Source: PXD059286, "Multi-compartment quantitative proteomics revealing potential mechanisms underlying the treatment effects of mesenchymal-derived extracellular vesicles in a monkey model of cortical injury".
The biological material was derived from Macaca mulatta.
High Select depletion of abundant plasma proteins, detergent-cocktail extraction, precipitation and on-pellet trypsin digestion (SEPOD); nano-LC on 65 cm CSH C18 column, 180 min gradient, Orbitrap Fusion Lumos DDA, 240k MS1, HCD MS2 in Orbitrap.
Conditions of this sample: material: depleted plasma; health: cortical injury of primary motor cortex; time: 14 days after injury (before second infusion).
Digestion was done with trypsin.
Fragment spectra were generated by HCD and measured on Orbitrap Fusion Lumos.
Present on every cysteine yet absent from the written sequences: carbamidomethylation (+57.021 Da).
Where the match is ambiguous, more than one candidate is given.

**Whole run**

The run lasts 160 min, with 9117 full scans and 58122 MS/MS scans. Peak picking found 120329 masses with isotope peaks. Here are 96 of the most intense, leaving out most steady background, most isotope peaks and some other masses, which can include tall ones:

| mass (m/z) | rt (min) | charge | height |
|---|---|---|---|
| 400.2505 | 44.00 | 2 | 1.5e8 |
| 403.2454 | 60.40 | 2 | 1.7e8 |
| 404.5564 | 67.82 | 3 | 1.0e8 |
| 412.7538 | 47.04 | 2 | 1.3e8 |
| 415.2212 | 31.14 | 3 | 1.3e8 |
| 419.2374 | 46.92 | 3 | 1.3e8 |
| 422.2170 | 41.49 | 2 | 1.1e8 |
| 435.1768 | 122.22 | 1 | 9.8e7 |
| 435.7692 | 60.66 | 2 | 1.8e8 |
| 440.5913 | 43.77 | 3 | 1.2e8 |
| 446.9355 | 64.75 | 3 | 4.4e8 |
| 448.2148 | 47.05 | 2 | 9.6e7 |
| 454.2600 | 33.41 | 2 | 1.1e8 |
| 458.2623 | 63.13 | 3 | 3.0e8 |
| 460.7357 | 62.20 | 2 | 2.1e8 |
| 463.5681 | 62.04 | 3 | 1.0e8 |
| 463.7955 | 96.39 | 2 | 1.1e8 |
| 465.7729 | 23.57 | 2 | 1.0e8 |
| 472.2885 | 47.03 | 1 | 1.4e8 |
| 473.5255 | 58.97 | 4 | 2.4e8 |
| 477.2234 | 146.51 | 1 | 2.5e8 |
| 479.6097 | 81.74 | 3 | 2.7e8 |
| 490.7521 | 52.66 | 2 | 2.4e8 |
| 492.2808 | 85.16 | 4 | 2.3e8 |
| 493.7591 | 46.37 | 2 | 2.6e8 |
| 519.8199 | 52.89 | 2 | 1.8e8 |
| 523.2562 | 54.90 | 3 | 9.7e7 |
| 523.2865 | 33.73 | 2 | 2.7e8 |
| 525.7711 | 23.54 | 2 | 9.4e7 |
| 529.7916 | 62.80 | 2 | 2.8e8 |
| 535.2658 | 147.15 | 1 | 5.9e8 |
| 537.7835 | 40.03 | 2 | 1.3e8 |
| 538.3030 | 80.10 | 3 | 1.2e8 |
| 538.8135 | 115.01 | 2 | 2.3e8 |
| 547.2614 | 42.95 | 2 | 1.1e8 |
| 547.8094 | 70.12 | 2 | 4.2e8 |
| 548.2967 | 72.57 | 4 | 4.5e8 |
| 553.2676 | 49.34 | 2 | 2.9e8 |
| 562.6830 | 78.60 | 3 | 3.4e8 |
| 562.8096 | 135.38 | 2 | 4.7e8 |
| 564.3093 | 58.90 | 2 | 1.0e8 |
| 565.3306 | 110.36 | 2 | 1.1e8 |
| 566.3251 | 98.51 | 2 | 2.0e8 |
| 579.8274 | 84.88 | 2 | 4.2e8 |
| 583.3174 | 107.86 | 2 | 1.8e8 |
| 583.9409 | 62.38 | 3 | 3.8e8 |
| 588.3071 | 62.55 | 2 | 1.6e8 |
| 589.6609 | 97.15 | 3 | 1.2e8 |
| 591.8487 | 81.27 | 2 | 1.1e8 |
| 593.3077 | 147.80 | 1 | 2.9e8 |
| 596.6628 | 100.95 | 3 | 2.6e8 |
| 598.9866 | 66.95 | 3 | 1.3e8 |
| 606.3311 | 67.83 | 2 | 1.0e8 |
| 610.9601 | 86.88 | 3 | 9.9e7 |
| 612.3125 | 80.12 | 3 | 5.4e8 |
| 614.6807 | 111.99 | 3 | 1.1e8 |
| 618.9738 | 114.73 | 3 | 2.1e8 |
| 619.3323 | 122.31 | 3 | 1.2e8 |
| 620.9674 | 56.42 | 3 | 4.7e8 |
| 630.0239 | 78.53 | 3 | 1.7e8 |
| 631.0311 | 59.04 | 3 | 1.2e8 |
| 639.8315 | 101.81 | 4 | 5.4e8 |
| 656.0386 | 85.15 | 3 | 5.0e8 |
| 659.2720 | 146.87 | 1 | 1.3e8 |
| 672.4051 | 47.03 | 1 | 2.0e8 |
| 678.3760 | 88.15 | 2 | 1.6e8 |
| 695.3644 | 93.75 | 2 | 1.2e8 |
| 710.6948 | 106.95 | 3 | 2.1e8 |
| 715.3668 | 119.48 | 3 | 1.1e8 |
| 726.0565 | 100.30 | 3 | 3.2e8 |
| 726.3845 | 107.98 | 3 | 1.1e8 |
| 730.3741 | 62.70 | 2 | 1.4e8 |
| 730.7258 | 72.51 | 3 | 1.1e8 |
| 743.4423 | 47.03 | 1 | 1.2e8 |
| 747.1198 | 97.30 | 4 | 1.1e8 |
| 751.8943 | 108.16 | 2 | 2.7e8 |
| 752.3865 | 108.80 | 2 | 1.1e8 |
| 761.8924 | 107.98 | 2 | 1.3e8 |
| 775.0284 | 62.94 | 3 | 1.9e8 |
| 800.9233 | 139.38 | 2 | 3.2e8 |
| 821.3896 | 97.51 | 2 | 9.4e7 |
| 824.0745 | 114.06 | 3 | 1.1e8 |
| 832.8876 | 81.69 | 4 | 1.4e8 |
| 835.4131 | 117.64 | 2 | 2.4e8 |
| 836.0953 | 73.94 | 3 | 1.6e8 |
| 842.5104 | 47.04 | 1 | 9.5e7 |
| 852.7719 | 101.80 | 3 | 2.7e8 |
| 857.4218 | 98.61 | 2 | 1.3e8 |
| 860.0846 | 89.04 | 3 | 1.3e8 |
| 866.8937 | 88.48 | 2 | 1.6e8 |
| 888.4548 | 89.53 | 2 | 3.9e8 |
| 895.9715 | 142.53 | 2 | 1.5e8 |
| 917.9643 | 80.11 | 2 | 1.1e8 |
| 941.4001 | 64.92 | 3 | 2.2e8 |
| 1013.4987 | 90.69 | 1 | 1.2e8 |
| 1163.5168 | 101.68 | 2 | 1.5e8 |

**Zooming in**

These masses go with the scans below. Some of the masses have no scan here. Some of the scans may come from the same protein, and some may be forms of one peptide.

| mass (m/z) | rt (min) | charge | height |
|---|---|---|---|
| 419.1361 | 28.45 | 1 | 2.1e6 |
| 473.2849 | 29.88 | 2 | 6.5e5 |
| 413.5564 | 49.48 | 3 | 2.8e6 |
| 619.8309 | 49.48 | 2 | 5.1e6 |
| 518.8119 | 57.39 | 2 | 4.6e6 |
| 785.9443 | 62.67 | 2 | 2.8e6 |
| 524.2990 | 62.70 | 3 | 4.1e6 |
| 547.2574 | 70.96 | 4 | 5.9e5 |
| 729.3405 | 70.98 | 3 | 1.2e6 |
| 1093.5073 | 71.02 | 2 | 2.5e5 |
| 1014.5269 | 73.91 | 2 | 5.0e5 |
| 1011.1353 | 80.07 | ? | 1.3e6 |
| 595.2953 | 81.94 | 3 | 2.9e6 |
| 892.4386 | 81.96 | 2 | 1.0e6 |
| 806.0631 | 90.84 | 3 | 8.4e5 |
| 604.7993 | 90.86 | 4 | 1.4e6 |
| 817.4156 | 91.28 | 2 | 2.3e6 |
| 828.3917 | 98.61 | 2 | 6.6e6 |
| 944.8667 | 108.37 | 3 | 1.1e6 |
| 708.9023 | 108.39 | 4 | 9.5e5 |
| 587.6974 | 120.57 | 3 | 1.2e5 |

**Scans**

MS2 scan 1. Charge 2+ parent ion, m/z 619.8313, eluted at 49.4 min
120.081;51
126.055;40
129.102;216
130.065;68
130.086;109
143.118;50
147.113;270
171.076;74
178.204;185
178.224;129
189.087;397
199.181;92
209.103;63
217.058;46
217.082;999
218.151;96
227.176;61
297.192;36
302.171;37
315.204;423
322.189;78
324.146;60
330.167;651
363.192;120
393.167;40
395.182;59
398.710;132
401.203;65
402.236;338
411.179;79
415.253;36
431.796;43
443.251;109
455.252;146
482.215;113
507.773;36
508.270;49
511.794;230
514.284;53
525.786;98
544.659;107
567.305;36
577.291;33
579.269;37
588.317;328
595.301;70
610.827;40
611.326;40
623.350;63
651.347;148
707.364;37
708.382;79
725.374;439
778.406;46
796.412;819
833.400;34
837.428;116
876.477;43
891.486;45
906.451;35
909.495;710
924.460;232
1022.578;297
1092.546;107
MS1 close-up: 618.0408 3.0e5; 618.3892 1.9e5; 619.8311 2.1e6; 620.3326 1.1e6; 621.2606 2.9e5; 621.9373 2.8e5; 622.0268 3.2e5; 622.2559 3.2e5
Peak labels: 147.113 y1; 218.151 y2; 315.204 y3; 402.236 y4; 588.317 y5; 725.374 y6; 363.192 y6++; 796.412 y7; 398.710 y7++; 909.495 y8; 455.252 y8++; 1022.578 y9; 511.794 y9++; 217.082 b2; 330.167 b3; 443.251 b4; 514.284 b5; 651.347 b6; 837.428 b7; 924.460 b8; 1092.546 b10; 129.102 y1-H2O; 130.086 y1-NH3; 297.192 y3-H2O; 707.364 y6-H2O; 778.406 y7-H2O; 891.486 y8-H2O; 567.305 y10-H2O++; 906.451 b8-H2O; 189.087 a2; 302.171 a3; 623.350 a6; 610.827 prec-H2O++; 199.181 int(II-CO); 209.103 int(AH); 227.176 int(II); 322.189 int(IAH); 324.146 int(HW); 393.167 int(HWS-H2O); 395.182 int(AHW); 411.179 int(HWS); 482.215 int(AHWS); 508.270 int(IAHW); 611.326 prec-H2O++ iso1
Peptide matches:
- SEIIAHWSPAK (99%)
Source protein: Apolipoprotein B-100 (APOB, F7CEU1)

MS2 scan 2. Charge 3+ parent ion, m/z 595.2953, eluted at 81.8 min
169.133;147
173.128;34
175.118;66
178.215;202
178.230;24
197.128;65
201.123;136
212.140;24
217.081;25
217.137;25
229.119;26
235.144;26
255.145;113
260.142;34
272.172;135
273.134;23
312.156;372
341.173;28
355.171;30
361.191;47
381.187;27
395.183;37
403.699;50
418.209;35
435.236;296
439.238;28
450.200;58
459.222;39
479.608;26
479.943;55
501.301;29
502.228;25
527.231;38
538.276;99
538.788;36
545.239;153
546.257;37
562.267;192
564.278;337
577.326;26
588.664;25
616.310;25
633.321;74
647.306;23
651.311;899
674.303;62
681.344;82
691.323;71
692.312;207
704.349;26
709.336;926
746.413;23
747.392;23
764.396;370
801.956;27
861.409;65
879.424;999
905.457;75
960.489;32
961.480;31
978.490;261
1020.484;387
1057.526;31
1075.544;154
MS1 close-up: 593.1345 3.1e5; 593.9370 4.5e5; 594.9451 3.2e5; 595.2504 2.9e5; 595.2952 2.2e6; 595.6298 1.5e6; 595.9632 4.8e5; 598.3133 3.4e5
Peak labels: 175.118 y1; 272.172 y2; 435.236 y3; 564.278 y4; 651.311 y5; 764.396 y6; 879.424 y7; 978.490 y8; 1075.544 y9; 538.276 y9++; 260.142 b2; 361.191 b3; 562.267 b5; 709.336 b6; 355.171 b6++; 403.699 b7++; 905.457 b8; 1020.484 b9; 255.145 y2-NH3; 418.209 y3-NH3; 861.409 y7-H2O; 960.489 y8-H2O; 1057.526 y9-H2O; 545.239 b5-NH3; 691.323 b6-H2O; 692.312 b6-NH3; 395.183 b7-NH3++; 502.228 b9-NH3++; 681.344 a6; 169.133 int(PV-CO); 173.128 int(LS-CO); 197.128 int(PV); 201.123 int(LS); 217.081 int(SE); 229.119 int(DL); 312.156 int(PVD); 450.200 int(TSNF); 459.222 int(FPVD)
Peptide matches:
- KMTSNFPVDLSEYPR (99%)
Source protein: Apolipoprotein B-100 (APOB, F7CEU1)

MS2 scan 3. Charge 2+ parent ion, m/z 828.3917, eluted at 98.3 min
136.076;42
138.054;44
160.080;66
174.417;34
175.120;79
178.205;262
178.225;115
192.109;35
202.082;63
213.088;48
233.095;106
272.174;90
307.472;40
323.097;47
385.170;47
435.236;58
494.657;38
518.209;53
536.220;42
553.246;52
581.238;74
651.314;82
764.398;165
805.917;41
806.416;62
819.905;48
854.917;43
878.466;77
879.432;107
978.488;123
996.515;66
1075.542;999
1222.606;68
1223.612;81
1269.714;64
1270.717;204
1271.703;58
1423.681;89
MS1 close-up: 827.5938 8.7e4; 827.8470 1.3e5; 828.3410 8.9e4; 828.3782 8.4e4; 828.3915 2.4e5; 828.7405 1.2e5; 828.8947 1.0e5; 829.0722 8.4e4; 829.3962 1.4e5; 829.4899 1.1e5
Against scan 2, the neutral mass is about 128.10 Da lighter. Recurring here: that scan's y1, y2, y3, y5, y6, y7, y8 and y9. Moved by the same mass: that scan's b3 to 233.095 (b2 here), b6 to 581.238 (b5 here).
Peak labels: 175.120 y1; 272.174 y2; 435.236 y3; 651.314 y5; 764.398 y6; 879.432 y7; 978.488 y8; 1075.542 y9; 1222.606 y10; 1423.681 y12; 233.095 b2; 581.238 b5; 553.246 a5; 202.082 int(SN); 136.076 immonium Y; 1223.612 y10 iso1
Peptide matches:
- MTSNFPVDLSEYPR (99%)
Source protein: Apolipoprotein B-100 (APOB, F7CEU1)

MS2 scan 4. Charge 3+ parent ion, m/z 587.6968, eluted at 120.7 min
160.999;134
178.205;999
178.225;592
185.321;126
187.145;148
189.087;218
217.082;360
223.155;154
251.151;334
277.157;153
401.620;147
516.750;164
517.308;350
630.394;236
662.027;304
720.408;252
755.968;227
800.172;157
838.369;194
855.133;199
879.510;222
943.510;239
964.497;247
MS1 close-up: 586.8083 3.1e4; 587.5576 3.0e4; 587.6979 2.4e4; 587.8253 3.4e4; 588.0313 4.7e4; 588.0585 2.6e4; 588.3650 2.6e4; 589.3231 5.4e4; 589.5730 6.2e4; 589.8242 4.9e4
Peak labels: 517.308 y5; 630.394 y6; 755.968 y14++; 251.151 b2; 720.408 b6; 223.155 a2
Peptide matches:
- LHDLQLLGKLLLTGAR (90%)
Source protein: Apolipoprotein B-100 (APOB, F7CEU1)

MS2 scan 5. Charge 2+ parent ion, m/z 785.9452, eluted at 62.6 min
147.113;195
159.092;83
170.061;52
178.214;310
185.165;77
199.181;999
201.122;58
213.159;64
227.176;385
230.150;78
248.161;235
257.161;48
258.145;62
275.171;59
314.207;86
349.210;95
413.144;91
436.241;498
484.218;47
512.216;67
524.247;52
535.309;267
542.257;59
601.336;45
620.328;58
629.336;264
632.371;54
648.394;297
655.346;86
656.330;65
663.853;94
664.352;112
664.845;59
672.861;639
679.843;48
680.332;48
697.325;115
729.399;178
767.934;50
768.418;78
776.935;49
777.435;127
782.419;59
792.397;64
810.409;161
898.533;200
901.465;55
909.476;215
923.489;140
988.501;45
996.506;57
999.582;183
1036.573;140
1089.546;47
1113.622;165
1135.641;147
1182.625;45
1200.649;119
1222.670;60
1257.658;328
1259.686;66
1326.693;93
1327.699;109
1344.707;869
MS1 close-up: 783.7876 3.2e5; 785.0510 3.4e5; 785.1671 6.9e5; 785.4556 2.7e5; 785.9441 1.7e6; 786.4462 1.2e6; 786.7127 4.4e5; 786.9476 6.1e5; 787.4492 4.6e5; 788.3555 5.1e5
Peak labels: 147.113 y1; 248.161 y2; 349.210 y3; 436.241 y4; 535.309 y5; 648.394 y6; 898.533 y8; 999.582 y9; 1113.622 y10; 1200.649 y11; 1257.658 y12; 629.336 y12++; 1344.707 y13; 672.861 y13++; 729.399 y14++; 227.176 b2; 314.207 b3; 923.489 b9; 1036.573 b10; 1135.641 b11; 1222.670 b12; 230.150 y2-H2O; 1182.625 y11-H2O; 620.328 y12-H2O++; 1326.693 y13-H2O; 1327.699 y13-NH3; 663.853 y13-H2O++; 664.352 y13-NH3++; 655.346 b7-H2O; 656.330 b7-NH3; 768.418 b8-H2O; 199.181 a2; 776.935 prec-H2O++; 777.435 prec-NH3++; 185.165 int(LV-CO); 201.122 int(LS); 213.159 int(LV); 258.145 int(LSG)
Peptide matches:
- LLSGSNTLHLVSTTK (95%)
Source protein: Apolipoprotein B-100 (APOB, F7CEU1)

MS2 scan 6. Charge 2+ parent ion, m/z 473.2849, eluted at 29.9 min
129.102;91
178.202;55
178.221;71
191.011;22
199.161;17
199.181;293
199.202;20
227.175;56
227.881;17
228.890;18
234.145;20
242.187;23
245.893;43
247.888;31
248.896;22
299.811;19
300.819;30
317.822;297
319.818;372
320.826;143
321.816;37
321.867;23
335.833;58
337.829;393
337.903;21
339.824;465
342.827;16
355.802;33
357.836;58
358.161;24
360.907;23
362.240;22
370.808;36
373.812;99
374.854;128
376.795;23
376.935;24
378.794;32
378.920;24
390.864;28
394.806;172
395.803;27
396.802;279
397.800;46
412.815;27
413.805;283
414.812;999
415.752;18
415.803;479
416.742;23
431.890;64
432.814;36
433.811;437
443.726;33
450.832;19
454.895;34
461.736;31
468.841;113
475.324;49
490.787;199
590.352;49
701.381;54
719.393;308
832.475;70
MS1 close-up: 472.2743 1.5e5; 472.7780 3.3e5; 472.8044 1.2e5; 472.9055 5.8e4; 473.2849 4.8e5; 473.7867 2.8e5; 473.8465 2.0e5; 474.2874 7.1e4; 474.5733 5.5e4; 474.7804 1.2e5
Peak labels: 234.145 y2; 362.240 y3; 475.324 y4; 590.352 y5; 719.393 y6; 832.475 y7; 416.742 y7++; 227.175 b2; 129.102 y1-H2O; 701.381 y6-H2O; 199.181 a2
Peptide matches:
- LIEDLKSK (90%)
Source protein: Apolipoprotein B-100 (APOB, F7CEU1)

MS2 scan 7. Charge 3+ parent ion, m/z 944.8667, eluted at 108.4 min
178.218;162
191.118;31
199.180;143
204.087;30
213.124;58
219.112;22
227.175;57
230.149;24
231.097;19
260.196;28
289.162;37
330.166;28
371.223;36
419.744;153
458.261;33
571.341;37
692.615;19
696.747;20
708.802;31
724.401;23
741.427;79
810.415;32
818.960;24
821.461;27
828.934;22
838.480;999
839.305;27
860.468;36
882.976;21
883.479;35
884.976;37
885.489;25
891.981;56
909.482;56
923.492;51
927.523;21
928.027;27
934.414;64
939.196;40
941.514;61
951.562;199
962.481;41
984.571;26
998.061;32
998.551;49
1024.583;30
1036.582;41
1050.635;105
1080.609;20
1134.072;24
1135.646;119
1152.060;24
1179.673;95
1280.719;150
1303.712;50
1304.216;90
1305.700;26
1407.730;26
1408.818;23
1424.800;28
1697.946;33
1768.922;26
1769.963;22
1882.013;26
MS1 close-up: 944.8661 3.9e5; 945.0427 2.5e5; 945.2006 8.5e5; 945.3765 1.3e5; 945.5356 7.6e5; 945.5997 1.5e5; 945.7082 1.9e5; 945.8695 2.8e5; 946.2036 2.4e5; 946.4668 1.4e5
Relative to scan 5, this peptide measures about 1261.70 Da heavier. The peaks in common include scan 5's b2, b9, b10 and b11. Shifted by that mass, divided by the ion's charge: scan 5's y1 to 1408.818 (y12 here), y4 to 1697.946 (y15 here), y13++ to 1303.712 (y24++ here).
Peak labels: 289.162 y2; 741.427 y6; 838.480 y7; 419.744 y7++; 951.562 y8; 1050.635 y9; 1179.673 y10; 1280.719 y11; 1408.818 y12; 1697.946 y15; 1080.609 y19++; 1303.712 y24++; 227.175 b2; 371.223 b4; 458.261 b5; 923.492 b9; 1036.582 b10; 1135.646 b11; 891.981 b17++; 1882.013 b18; 941.514 b18++; 998.061 b19++; 724.401 y6-NH3; 821.461 y7-NH3; 1305.700 b13-H2O; 1407.730 b14-NH3; 818.960 b16-NH3++; 882.976 b17-H2O++; 883.479 b17-NH3++; 199.180 a2; 939.196 prec-NH3+++; 230.149 int(TK); 231.097 int(TE); 330.166 int(TEV); 1304.216 y24++ iso1
Peptide matches:
- LLSGSNTLHLVSTTKTEVIPPLIENR (99%)
Source protein: Apolipoprotein B-100 (APOB, F7CEU1)

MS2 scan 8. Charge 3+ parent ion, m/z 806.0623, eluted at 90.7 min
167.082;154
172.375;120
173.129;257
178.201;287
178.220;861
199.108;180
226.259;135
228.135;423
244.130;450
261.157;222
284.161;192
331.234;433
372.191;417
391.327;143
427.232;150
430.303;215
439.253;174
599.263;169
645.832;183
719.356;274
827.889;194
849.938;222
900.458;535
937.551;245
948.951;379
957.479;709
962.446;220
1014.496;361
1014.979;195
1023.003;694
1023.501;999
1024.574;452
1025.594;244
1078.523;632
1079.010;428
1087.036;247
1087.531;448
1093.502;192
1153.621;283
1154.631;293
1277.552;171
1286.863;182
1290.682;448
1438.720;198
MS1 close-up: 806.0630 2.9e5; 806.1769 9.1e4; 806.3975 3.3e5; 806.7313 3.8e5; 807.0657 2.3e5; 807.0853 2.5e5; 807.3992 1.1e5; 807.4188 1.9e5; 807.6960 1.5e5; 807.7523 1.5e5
Peak labels: 331.234 y3; 430.303 y4; 937.551 y9; 1024.574 y10; 1153.621 y11; 1290.682 y12; 849.938 y15++; 900.458 y16++; 957.479 y17++; 1023.003 y18++; 1087.036 y19++; 244.130 b3; 372.191 b4; 1079.010 b20++; 1014.496 y18-NH3++; 1078.523 y19-NH3++; 599.263 b6-H2O; 228.135 int(VQ); 1023.501 y18++ iso1; 1087.531 y19++ iso1; 1154.631 y11 iso1
Peptide matches:
- SGVQMNTNFFHESGLEAHVALK (99%)
Source protein: Apolipoprotein B-100 (APOB, F7CEU1)

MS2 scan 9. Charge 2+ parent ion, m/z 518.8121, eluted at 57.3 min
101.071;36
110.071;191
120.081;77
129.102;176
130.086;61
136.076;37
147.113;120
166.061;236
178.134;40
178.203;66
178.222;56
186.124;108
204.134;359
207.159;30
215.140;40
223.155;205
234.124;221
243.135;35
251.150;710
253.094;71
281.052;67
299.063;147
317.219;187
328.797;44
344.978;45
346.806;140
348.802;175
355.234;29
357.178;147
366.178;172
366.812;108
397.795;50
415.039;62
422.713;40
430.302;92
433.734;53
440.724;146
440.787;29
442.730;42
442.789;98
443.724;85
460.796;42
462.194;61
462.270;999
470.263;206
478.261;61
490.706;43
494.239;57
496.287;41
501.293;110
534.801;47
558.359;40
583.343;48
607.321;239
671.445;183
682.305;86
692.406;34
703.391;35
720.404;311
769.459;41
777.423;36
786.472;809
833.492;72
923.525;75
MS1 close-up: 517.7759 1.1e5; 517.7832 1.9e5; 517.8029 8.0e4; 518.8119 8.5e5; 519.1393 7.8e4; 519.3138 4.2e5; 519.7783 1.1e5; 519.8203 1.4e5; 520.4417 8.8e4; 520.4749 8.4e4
Peak labels: 147.113 y1; 204.134 y2; 317.219 y3; 430.302 y4; 558.359 y5; 671.445 y6; 786.472 y7; 923.525 y8; 462.270 y8++; 251.150 b2; 366.178 b3; 607.321 b5; 720.404 b6; 833.492 b7; 129.102 y1-H2O; 130.086 y1-NH3; 186.124 y2-H2O; 223.155 a2; 692.406 a6; 253.094 int(HD); 355.234 int(LQL); 357.178 int(DLQ); 470.263 int(DLQL); 494.239 int(HDLQ); 101.071 immonium Q; 110.071 immonium H
Peptide matches:
- LHDLQLLGK (99%)
Source protein: Apolipoprotein B-100 (APOB, F7CEU1)

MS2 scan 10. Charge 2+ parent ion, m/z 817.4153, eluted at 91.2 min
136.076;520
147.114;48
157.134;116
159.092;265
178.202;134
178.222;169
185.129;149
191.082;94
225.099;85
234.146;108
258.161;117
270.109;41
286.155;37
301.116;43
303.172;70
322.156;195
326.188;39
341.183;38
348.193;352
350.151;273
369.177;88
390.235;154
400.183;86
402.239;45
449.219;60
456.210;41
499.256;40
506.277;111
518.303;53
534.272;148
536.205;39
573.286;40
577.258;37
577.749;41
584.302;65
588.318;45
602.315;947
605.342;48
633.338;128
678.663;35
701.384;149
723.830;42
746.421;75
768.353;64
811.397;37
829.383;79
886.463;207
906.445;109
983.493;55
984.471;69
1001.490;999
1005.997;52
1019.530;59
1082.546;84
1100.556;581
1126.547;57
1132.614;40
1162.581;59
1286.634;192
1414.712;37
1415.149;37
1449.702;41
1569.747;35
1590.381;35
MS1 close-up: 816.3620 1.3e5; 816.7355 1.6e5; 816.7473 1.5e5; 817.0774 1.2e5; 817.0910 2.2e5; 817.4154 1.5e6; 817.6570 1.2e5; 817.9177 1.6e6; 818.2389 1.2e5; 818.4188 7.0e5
Peak labels: 147.114 y1; 234.146 y2; 390.235 y4; 602.315 y6; 701.384 y7; 886.463 y9; 1001.490 y10; 1100.556 y11; 1286.634 y12; 1449.702 y13; 185.129 b2; 348.193 b3; 534.272 b4; 633.338 b5; 584.302 y6-H2O; 984.471 y10-NH3; 1082.546 y11-H2O; 157.134 a2; 506.277 a4; 605.342 a5; 258.161 int(WV-CO); 270.109 int(PDG); 286.155 int(WV); 301.116 int(N(+0.98)GQ); 322.156 int(YW-CO); 350.151 int(YW); 369.177 int(VPDG); 400.183 int(VN(+0.98)GQ); 449.219 int(YWV); 456.210 int(PDGVS); 136.076 immonium Y; 159.092 immonium W
Peptide matches:
- ALYWVN(+0.98)GQVPDGVSK (99%)
Source protein: Apolipoprotein B-100 (APOB, F7CEU1)

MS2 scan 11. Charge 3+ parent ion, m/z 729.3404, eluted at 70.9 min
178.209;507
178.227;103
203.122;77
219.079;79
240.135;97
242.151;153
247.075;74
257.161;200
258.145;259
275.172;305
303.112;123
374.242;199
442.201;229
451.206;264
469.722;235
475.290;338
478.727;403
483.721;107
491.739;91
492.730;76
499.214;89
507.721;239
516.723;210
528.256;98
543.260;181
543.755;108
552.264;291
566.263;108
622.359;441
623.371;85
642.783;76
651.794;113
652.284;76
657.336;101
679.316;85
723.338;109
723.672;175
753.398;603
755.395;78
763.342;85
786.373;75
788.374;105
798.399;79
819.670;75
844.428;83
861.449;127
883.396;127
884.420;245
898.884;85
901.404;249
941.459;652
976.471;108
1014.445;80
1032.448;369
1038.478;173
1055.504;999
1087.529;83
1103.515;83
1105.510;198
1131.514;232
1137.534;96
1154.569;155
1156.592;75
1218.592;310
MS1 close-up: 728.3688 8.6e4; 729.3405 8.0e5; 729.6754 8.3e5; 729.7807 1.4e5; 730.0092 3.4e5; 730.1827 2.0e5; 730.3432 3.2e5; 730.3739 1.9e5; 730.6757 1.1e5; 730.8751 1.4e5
Peak labels: 275.172 y2; 374.242 y3; 475.290 y4; 622.359 y5; 753.398 y6; 941.459 y8; 1055.504 y9; 528.256 y9++; 1154.569 y10; 786.373 b6; 901.404 b7; 451.206 b7++; 1032.448 b8; 516.723 b8++; 1131.514 b9; 566.263 b9++; 651.794 b11++; 257.161 y2-H2O; 258.145 y2-NH3; 1038.478 y9-NH3; 1137.534 y10-NH3; 883.396 b7-H2O; 442.201 b7-H2O++; 1014.445 b8-H2O; 507.721 b8-H2O++; 642.783 b11-H2O++; 1103.515 a9; 723.338 prec-H2O+++; 723.672 prec-NH3+++; 219.079 int(DM-CO); 247.075 int(DM); 303.112 int(NGM)
Peptide matches:
- EDKREQDMVNGMMFTVQK (99%)
Source protein: Apolipoprotein B-100 (APOB, F7CEU1)

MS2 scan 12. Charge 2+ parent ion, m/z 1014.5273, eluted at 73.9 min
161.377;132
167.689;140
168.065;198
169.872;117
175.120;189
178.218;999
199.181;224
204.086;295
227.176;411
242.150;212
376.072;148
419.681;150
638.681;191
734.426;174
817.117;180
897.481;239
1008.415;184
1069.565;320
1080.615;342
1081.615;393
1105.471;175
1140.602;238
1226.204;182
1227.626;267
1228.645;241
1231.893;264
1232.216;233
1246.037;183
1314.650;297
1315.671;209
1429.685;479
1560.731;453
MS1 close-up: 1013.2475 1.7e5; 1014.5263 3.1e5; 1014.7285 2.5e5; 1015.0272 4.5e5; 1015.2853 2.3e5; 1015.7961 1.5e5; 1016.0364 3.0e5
Peak labels: 175.120 y1; 734.426 y7; 897.481 y8; 1069.565 y10; 1140.602 y11; 1227.626 y12; 1314.650 y13; 1429.685 y14; 1560.731 y15; 227.176 b2; 199.181 a2
Peptide matches:
- LLLQMDSSATAYGSTVSKR (99%)
Source protein: Apolipoprotein B-100 (APOB, F7CEU1)

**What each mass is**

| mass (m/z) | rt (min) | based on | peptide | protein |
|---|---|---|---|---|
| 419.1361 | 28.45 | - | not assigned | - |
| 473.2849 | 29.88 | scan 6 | LIEDLKSK | APOB |
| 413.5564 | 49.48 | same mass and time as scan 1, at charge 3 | SEIIAHWSPAK | APOB |
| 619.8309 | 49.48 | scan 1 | SEIIAHWSPAK | APOB |
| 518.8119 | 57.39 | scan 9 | LHDLQLLGK | APOB |
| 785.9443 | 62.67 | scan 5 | LLSGSNTLHLVSTTK | APOB |
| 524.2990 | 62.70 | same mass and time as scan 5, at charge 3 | LLSGSNTLHLVSTTK | APOB |
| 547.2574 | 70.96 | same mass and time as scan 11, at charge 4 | EDKREQDMVNGMMFTVQK | APOB |
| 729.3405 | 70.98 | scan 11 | EDKREQDMVNGMMFTVQK | APOB |
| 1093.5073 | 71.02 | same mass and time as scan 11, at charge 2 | EDKREQDMVNGMMFTVQK | APOB |
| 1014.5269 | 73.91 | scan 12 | LLLQMDSSATAYGSTVSKR | APOB |
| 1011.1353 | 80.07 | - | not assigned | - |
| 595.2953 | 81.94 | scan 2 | KMTSNFPVDLSEYPR | APOB |
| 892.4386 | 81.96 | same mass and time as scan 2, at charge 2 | KMTSNFPVDLSEYPR | APOB |
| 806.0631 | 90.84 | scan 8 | SGVQMNTNFFHESGLEAHVALK | APOB |
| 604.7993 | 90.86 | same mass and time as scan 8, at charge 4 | SGVQMNTNFFHESGLEAHVALK | APOB |
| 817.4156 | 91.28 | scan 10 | ALYWVN(+0.98)GQVPDGVSK | APOB |
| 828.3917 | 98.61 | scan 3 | MTSNFPVDLSEYPR | APOB |
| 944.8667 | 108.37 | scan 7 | LLSGSNTLHLVSTTKTEVIPPLIENR | APOB |
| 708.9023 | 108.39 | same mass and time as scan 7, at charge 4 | LLSGSNTLHLVSTTKTEVIPPLIENR | APOB |
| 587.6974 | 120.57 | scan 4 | LHDLQLLGKLLLTGAR | APOB |

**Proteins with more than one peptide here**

- Scans 1, 2, 3, 4, 5, 6, 7, 8, 9, 10, 11 and 12: 12 peptides of Apolipoprotein B-100 (APOB, F7CEU1). These scans cover residues 714-728, 739-764, 785-800, 893-914, 931-956, 1131-1160 and 1184-1198 of its 4555 residues.